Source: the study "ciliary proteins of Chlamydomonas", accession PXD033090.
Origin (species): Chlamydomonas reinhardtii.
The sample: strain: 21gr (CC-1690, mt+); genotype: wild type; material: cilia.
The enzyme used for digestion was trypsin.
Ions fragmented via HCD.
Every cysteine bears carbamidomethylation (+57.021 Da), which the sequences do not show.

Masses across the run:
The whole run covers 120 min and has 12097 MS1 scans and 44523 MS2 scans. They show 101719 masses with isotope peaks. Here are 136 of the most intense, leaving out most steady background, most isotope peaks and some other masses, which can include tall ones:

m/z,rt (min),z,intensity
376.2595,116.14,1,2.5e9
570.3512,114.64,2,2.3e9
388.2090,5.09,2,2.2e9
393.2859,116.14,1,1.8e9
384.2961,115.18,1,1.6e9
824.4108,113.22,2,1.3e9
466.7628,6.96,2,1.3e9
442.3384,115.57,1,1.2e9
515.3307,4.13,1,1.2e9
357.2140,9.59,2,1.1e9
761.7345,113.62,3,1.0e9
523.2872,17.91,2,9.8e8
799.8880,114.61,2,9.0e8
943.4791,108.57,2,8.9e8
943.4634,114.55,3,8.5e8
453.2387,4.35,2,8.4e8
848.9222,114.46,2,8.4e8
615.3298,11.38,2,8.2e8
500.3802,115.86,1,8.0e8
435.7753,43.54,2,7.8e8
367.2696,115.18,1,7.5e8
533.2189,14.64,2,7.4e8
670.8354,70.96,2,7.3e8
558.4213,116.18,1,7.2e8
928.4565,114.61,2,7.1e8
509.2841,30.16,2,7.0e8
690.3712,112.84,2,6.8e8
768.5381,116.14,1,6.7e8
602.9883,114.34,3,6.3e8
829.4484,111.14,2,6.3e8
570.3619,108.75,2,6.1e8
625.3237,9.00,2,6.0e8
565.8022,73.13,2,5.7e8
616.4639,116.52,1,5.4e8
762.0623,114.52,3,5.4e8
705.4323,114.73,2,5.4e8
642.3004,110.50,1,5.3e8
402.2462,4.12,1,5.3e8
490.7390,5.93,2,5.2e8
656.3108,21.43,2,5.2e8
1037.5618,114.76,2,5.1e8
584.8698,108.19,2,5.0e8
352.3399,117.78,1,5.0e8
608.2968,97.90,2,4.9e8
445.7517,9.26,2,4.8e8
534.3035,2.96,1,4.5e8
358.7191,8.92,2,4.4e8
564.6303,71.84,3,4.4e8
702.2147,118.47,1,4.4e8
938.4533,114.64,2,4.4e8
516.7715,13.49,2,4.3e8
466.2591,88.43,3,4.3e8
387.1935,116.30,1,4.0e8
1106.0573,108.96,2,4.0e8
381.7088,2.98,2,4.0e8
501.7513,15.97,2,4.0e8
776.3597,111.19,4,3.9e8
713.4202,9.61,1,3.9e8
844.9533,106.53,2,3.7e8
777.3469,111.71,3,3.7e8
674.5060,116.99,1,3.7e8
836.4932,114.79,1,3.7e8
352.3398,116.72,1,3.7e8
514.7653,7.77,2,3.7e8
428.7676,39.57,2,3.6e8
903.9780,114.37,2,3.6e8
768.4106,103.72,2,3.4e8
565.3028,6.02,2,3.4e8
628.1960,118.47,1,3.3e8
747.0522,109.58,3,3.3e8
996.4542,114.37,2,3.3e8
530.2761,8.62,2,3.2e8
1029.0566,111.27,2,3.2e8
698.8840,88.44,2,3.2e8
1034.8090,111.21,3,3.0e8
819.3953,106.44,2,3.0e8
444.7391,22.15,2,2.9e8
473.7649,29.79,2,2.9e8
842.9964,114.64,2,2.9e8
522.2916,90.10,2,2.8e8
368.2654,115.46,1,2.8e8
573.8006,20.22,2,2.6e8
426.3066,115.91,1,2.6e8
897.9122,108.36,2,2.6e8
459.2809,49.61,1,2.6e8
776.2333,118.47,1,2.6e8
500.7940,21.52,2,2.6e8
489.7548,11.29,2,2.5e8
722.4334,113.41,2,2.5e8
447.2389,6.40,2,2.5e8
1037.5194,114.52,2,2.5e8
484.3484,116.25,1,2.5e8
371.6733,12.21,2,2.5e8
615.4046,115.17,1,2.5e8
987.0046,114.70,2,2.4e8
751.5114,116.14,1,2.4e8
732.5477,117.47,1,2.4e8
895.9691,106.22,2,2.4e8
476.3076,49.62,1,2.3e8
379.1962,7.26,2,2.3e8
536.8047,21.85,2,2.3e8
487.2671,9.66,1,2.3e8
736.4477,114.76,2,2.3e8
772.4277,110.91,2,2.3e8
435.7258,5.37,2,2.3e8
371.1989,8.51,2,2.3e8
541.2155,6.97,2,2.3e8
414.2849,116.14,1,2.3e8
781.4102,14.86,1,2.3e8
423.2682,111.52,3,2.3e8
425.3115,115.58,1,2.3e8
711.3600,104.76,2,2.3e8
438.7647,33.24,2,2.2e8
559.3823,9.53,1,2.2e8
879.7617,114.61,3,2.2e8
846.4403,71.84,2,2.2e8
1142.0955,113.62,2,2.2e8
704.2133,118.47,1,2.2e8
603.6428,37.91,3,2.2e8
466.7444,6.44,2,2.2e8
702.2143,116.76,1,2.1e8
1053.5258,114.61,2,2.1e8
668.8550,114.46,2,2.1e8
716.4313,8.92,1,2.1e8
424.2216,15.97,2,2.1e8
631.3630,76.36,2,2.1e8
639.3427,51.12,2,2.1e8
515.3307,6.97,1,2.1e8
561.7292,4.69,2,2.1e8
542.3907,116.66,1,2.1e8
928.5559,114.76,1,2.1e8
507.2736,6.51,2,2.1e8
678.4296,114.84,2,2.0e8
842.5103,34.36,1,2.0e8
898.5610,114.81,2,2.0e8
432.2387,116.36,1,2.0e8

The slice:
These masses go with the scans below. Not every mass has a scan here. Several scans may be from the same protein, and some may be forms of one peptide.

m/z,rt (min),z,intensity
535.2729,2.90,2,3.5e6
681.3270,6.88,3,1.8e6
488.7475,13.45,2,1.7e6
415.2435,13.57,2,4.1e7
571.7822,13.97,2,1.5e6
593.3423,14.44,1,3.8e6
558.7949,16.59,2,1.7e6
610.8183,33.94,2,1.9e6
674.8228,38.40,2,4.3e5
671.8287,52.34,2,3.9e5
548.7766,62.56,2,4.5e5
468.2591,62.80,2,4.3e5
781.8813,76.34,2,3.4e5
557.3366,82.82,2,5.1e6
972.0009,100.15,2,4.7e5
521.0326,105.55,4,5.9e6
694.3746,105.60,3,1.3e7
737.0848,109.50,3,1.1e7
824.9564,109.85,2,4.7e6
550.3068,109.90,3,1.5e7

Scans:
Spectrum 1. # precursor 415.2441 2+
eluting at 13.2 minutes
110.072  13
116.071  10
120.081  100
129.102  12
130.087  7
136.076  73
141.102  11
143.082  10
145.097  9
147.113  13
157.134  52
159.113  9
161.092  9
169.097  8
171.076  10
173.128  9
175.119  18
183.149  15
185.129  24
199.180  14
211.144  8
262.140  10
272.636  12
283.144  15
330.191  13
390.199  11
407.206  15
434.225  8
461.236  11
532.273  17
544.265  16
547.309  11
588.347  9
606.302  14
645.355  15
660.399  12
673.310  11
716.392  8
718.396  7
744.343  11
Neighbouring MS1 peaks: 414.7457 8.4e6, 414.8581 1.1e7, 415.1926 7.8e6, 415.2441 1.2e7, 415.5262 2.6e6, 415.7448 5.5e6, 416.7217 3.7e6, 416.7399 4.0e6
Sequences that fit:
1. ALLAAGADK: 0.99
Assigned peaks:
y1+: 147.113
y2+: 262.140
y4+: 390.199
y5+: 461.236
y6+: 532.273
y7+: 645.355
b2+: 185.129
y1-H2O+: 129.102
y1-NH3+: 130.087
a2+: 157.134
Another precursor seems to contribute: FYSTAEHMTR, 3+, precursor 414.86. Ions: y1+ 175.119, y3+ 407.206, y4+ 544.265, y5+ 673.310, y6+ 744.343

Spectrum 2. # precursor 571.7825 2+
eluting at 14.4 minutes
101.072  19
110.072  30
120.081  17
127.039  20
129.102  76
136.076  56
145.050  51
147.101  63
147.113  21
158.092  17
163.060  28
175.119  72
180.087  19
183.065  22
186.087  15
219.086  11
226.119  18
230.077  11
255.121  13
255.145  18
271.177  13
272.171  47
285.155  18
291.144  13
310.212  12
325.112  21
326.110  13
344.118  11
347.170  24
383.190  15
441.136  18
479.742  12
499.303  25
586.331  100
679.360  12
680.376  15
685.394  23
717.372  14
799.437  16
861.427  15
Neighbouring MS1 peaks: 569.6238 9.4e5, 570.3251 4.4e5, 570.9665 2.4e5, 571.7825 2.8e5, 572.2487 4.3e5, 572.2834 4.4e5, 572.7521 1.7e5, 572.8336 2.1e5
Sequences that fit:
1. GGGGDNVSGGLPR: 0.99
Assigned peaks:
y1+: 175.119
y2+: 272.171
y5+: 499.303
y6+: 586.331
y7+: 685.394
y8+: 799.437
b5+: 344.118
y1-NH3+: 158.092
y2-NH3+: 255.145
y6-NH3++: 285.155
b5-H2O+: 326.110
b6-NH3+: 441.136
int. GGD: 230.077

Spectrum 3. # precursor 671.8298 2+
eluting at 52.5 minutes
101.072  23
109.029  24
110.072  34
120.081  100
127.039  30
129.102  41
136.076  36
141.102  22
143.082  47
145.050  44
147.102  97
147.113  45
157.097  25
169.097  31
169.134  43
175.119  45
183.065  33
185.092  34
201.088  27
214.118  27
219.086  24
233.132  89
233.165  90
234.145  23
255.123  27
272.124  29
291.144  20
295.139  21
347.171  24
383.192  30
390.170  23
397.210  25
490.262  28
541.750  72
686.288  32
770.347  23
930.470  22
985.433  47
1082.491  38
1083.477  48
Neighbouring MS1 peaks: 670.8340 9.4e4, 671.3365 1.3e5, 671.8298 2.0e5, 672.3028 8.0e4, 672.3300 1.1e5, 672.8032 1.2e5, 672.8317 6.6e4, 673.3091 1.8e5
Sequences that fit:
1. LFPSQCNVYSK: 0.99
Assigned peaks:
y1+: 147.113
y2+: 234.145
y3+: 397.210
y6+: 770.347
y8+: 985.433
y9+: 1082.491
y9++: 541.750
y1-H2O+: 129.102
a2+: 233.165
int. PSQCNV: 686.288
Imm-Q: 101.072
Imm-F: 120.081
Imm-Y: 136.076

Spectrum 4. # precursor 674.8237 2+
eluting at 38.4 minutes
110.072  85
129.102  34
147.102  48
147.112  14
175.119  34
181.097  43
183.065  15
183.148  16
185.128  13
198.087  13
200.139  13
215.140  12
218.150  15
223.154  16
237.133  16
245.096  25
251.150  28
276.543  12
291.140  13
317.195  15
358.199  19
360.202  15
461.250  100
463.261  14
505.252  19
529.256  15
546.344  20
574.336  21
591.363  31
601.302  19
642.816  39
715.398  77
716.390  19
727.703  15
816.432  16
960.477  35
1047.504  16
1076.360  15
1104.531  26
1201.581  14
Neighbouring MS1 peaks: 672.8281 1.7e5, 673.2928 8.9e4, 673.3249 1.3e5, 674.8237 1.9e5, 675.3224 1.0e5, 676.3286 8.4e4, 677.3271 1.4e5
Sequences that fit:
1. M[Oxidation]PGSGSTPLGMAAR: 0.99
Assigned peaks:
y1+: 175.119
y3+: 317.195
y5+: 505.252
y7+: 715.398
y7++: 358.199
y8+: 816.432
y10+: 960.477
y12+: 1104.531
y13+: 1201.581
y13++: 601.302
b2+: 245.096
b2-CH4SO+: 181.097
precursor-CH4SO++: 642.816

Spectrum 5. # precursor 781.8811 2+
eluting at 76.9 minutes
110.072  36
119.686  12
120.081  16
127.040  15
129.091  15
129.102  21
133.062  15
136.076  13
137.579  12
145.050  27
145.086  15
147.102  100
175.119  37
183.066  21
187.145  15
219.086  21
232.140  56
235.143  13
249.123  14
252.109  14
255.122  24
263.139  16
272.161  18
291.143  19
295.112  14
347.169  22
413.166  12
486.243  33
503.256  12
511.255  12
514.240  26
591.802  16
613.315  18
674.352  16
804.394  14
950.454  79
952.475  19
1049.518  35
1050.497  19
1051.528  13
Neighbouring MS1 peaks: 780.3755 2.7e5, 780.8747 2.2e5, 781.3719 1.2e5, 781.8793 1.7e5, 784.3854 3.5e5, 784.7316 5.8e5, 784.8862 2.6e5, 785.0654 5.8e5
Sequences that fit:
1. VYNHVFEVVEDGR: 0.75
Assigned peaks:
y1+: 175.119
y2+: 232.140
y3+: 347.169
y6+: 674.352
y8+: 950.454
y9+: 1049.518
b2+: 263.139
b4+: 514.240
b5+: 613.315
b8-NH3++: 486.243
a2+: 235.143
int. NH: 252.109
Imm-H: 110.072
Imm-F: 120.081
Imm-Y: 136.076

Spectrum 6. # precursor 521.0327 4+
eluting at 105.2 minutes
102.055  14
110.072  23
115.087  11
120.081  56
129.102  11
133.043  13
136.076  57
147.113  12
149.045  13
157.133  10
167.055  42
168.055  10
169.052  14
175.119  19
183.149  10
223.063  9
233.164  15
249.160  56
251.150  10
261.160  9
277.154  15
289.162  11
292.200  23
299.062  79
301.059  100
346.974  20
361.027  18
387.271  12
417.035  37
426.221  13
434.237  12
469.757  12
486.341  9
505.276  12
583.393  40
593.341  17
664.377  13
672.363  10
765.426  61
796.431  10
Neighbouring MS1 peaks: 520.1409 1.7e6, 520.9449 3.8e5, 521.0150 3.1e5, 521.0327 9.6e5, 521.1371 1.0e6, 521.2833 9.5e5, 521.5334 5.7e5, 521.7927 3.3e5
Sequences that fit:
1. GKDEATPLFLAAAGDHAAVVK: 0.90
Assigned peaks:
y1+: 147.113
y8+: 796.431
y9++: 434.237
y10++: 469.757
y11++: 505.276
y1-H2O+: 129.102
Imm-E: 102.055
Imm-H: 110.072
Imm-F: 120.081

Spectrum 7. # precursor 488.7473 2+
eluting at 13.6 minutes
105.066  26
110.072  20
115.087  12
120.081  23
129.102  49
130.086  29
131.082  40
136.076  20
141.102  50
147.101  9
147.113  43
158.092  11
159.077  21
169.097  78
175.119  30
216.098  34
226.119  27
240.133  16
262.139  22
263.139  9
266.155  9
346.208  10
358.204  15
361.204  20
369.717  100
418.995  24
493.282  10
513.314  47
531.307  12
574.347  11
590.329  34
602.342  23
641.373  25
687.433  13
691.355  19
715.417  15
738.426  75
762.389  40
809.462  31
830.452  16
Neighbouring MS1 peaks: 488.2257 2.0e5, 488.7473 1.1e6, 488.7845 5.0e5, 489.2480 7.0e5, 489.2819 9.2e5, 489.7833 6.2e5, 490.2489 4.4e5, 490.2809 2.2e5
Sequences that fit:
1. SANNPFGAAK: 0.99
Assigned peaks:
y1+: 147.113
y4+: 346.208
y5+: 493.282
y6+: 590.329
b2+: 159.077
y1-H2O+: 129.102
y1-NH3+: 130.086
a2+: 131.082
Imm-F: 120.081

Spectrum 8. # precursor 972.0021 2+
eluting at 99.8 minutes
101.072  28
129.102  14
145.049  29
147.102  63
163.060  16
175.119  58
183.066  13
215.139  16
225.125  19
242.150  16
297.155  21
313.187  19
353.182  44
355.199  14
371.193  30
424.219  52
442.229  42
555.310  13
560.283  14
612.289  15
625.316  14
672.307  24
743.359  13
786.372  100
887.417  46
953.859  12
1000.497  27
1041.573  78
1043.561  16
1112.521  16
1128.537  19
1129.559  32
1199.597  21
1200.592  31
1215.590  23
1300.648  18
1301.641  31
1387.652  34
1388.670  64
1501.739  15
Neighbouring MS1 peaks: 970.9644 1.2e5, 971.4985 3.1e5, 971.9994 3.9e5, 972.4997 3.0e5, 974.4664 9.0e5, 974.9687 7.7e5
Sequences that fit: no reliable match

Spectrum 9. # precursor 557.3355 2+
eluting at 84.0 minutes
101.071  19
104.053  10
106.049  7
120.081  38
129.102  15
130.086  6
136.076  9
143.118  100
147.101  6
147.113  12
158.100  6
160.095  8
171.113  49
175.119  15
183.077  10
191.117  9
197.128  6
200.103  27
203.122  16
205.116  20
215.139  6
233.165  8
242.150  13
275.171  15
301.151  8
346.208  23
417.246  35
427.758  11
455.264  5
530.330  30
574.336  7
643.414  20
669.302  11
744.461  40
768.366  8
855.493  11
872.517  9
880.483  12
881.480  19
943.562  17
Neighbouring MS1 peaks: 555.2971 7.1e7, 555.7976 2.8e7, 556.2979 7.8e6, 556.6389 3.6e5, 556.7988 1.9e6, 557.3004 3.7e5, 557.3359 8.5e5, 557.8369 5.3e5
Sequences that fit:
1. GIAQTLIAAGAK: 0.99
Assigned peaks:
y1+: 147.113
y3+: 275.171
y4+: 346.208
y5+: 417.246
y6+: 530.330
y7+: 643.414
y8+: 744.461
y9+: 872.517
y10+: 943.562
b2+: 171.113
b3+: 242.150
y1-H2O+: 129.102
y1-NH3+: 130.086
y9-NH3+: 855.493
y9-H2O++: 427.758
a2+: 143.118
int. TL-H2O: 197.128
int. AQ: 200.103
int. TL: 215.139
int. AQT: 301.151
Imm-Q: 101.071

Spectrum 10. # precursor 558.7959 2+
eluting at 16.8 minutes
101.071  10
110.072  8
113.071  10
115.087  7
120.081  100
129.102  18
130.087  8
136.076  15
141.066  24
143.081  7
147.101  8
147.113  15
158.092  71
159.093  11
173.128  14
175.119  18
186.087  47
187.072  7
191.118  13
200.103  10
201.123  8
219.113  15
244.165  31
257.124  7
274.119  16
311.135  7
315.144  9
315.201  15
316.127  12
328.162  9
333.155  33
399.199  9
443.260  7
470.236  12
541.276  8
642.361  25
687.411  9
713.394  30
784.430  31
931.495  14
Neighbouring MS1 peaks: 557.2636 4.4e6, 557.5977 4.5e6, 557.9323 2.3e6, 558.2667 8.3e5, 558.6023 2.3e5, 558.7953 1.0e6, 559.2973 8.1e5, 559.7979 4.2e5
Sequences that fit:
1. NAFAAAQQAPK: 0.99
Assigned peaks:
y1+: 147.113
y2+: 244.165
y3+: 315.201
y4+: 443.260
y6+: 642.361
y7+: 713.394
y8+: 784.430
y9+: 931.495
b2+: 186.087
b3+: 333.155
y1-H2O+: 129.102
y1-NH3+: 130.087
b3-H2O+: 315.144
b3-NH3+: 316.127
a2+: 158.092
int. AA-CO: 115.087
int. AA: 143.081
int. AF-CO: 191.118
int. AQ: 200.103
int. AF: 219.113
int. QQ: 257.124
int. AQQ: 328.162
int. AAQQ: 399.199
Imm-Q: 101.071
Imm-F: 120.081

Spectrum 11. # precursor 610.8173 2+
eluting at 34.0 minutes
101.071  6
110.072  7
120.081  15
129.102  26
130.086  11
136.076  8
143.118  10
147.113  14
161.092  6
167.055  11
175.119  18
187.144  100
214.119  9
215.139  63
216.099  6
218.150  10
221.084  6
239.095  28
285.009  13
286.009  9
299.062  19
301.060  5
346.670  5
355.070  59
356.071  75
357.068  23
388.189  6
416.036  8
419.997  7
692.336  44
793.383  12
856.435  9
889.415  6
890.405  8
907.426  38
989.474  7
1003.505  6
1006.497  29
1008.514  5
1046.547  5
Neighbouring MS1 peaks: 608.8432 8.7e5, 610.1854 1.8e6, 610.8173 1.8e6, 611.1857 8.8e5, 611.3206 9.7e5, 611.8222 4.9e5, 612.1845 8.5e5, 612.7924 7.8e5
Sequences that fit:
1. TLVNTPYQER: 0.99
Assigned peaks:
y1+: 175.119
y5+: 692.336
y5++: 346.670
y6+: 793.383
y7+: 907.426
y8+: 1006.497
b2+: 215.139
y6-H2O++: 388.189
y7-H2O+: 889.415
y7-NH3+: 890.405
y8-NH3+: 989.474
a2+: 187.144
int. VN: 214.119
int. NT: 216.099
Imm-Q: 101.071
Imm-Y: 136.076

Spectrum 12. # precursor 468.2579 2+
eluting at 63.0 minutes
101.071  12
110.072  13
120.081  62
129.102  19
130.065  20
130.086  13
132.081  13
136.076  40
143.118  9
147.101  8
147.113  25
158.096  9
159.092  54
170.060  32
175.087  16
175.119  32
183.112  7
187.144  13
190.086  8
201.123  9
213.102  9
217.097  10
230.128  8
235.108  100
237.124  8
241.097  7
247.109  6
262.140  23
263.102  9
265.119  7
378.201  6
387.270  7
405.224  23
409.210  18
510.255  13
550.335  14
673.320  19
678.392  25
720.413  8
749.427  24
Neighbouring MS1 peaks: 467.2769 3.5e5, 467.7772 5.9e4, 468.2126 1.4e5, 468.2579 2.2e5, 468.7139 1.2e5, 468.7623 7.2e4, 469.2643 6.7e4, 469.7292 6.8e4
Sequences that fit:
1. WAQYVLR: 0.99
Assigned peaks:
y1+: 175.119
y3+: 387.270
y4+: 550.335
y5+: 678.392
y6+: 749.427
a2+: 230.128
Imm-Q: 101.071
Imm-Y: 136.076
Imm-W: 159.092

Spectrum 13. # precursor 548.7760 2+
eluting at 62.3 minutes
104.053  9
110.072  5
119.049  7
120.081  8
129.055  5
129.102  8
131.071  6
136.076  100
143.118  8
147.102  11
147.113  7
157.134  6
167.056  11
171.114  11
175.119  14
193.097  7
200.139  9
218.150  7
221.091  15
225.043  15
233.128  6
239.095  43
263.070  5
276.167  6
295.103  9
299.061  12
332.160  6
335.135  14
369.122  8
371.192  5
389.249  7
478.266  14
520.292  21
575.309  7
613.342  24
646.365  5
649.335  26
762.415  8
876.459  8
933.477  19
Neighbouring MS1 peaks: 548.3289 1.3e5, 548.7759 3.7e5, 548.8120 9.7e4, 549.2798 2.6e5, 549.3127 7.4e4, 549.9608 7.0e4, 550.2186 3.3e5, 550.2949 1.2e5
Sequences that fit:
1. YGNLEMITR: 0.99
Assigned peaks:
y1+: 175.119
y2+: 276.167
y3+: 389.249
y4+: 520.292
y5+: 649.335
y6+: 762.415
y7+: 876.459
y8+: 933.477
b2+: 221.091
b3+: 335.135
a2+: 193.097
Imm-M: 104.053
Imm-Y: 136.076

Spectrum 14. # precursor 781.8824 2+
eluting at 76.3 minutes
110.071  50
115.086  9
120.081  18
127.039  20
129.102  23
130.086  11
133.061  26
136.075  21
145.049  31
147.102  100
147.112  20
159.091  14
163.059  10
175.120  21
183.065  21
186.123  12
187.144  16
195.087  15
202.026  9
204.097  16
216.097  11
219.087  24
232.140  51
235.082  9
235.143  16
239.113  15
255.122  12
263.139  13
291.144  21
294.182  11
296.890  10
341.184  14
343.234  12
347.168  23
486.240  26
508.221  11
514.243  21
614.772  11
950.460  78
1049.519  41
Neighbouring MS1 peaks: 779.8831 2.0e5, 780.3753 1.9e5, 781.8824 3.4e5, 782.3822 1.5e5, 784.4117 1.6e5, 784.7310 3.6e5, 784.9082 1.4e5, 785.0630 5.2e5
Sequences that fit:
1. VYNHVFEVVEDGR: 0.75
Assigned peaks:
y1+: 175.120
y2+: 232.140
y3+: 347.168
y8+: 950.460
y9+: 1049.519
b2+: 263.139
b4+: 514.243
b8-NH3++: 486.240
a2+: 235.143
Imm-H: 110.071
Imm-F: 120.081
Imm-Y: 136.075

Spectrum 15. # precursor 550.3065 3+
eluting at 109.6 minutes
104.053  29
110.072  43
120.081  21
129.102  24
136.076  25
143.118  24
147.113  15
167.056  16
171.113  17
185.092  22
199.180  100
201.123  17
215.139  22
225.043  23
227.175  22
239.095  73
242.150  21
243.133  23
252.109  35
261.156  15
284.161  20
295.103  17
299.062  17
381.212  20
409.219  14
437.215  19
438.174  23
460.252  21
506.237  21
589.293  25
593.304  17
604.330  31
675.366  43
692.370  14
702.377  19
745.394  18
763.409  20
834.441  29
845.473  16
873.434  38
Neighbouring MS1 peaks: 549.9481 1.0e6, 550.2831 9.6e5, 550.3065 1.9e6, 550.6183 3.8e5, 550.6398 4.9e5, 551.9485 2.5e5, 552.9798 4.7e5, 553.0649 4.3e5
Sequences that fit:
1. AGHVEVVAALLEAGANK: 0.99
Assigned peaks:
y1+: 147.113
y2+: 261.156
y5+: 460.252
y6+: 589.293
y7+: 702.377
b6+: 593.304
b7+: 692.370
b8+: 763.409
b9+: 834.441
y1-H2O+: 129.102
b8-H2O+: 745.394
int. VAA: 242.150
Imm-H: 110.072

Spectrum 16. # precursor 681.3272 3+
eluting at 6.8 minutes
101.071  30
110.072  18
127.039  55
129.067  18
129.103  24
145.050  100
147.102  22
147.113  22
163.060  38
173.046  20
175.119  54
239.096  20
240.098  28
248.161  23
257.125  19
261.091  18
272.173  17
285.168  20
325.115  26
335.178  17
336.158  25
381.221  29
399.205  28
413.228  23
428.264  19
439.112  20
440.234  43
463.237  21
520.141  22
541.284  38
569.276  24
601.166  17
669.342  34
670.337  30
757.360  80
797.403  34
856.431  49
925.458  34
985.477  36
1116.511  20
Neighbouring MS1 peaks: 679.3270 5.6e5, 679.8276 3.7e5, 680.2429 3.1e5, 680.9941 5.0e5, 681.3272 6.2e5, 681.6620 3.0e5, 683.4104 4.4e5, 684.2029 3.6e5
Sequences that fit:
1. RQQQQQQMEVSTEGAHR isolated at M+1: 0.99
Assigned peaks:
y1+: 175.119
y4+: 440.234
y5+: 569.276
y6+: 670.337
y7+: 757.360
y8+: 856.431
y9+: 985.477
y10+: 1116.511
b2+: 285.168
b3+: 413.228
b4+: 541.284
b5+: 669.342
b5++: 335.178
b6+: 797.403
b6++: 399.205
b7+: 925.458
b7++: 463.237
int. GA: 129.067
int. QQ: 257.125
int. ME: 261.091
Imm-Q: 101.071
Imm-H: 110.072

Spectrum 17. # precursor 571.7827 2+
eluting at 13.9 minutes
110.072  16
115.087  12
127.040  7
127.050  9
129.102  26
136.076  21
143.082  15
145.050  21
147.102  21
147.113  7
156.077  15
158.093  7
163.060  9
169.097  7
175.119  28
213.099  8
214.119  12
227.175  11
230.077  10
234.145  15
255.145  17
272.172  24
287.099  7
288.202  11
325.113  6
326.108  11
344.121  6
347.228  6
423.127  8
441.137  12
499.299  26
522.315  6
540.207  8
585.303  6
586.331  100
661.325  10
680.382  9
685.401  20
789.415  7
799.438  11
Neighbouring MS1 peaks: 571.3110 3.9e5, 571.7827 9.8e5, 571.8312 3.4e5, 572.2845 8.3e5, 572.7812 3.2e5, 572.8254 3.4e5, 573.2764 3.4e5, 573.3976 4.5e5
The same precursor as scan 2. The peaks in common include that scan's b5+, y1+, y2+, y5+, y6+, y7+ and y8+.
Sequences that fit:
1. GGGGDNVSGGLPR: 0.99
Assigned peaks:
y1+: 175.119
y2+: 272.172
y5+: 499.299
y6+: 586.331
y7+: 685.401
y8+: 799.438
b5+: 344.121
y1-NH3+: 158.093
y2-NH3+: 255.145
b5-H2O+: 326.108
b6-NH3+: 441.137
b7-NH3+: 540.207
int. NV: 214.119
int. DN: 230.077
int. GDN: 287.099

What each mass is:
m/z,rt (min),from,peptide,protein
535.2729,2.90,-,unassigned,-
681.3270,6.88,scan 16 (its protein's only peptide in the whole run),RQQQQQQMEVSTEGAHR isolated at M+1,Uncharacterized protein (A0A2K3DM22) (rests on one peptide)
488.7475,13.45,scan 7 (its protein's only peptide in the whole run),SANNPFGAAK,Uncharacterized protein (A0A2K3DM22) (rests on one peptide)
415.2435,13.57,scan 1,ALLAAGADK,Uncharacterized protein (A0A2K3D8S7)
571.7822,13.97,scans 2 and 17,GGGGDNVSGGLPR,Uncharacterized protein (A0A2K3CP03)
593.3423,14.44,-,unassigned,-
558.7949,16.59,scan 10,NAFAAAQQAPK,Uncharacterized protein (A0A2K3CP03)
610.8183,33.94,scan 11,TLVNTPYQER,Uncharacterized protein (A0A2K3CP03)
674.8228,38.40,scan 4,M[Oxidation]PGSGSTPLGMAAR,Uncharacterized protein (A0A2K3D8S7)
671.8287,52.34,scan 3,LFPSQCNVYSK,Uncharacterized protein (A0A2K3CP03)
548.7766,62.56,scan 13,YGNLEMITR,Uncharacterized protein (A0A2K3CP03)
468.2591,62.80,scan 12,WAQYVLR,Uncharacterized protein (A0A2K3CP03)
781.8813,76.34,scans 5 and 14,VYNHVFEVVEDGR (uncertain),"Uncharacterized protein (A0A2K3CP03), if the peptide is right"
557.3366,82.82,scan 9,GIAQTLIAAGAK,Uncharacterized protein (A0A2K3D8S7)
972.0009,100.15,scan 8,unassigned,-
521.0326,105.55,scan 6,GKDEATPLFLAAAGDHAAVVK,Uncharacterized protein (A0A2K3D8S7)
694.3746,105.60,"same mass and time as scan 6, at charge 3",GKDEATPLFLAAAGDHAAVVK,Uncharacterized protein (A0A2K3D8S7)
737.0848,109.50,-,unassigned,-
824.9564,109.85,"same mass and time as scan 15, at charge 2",AGHVEVVAALLEAGANK,Uncharacterized protein (A0A2K3D8S7)
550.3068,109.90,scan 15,AGHVEVVAALLEAGANK,Uncharacterized protein (A0A2K3D8S7)

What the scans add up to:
- Scans 1, 4, 6, 9 and 15: 5 peptides of Uncharacterized protein (CHLRE_11g482001v5, A0A2K3D8S7). These scans cover residues 915-928, 937-945, 962-978, 982-1002 and 1065-1076 of its 1101 residues.
- Scans 2, 3, 10, 11, 12, 13 and 17: 6 peptides of Uncharacterized protein (CHLRE_17g702250v5, A0A2K3CP03). These scans cover residues 50-69, 102-111, 777-787, 843-855 and 1128-1134 of its 1206 residues. Scans 5 and 14 may belong here too.
- Scans 7 and 16: 2 peptides of Uncharacterized protein (CHLRE_06g252850v5, A0A2K3DM22). These scans cover residues 28-37 and 140-156 of its 417 residues.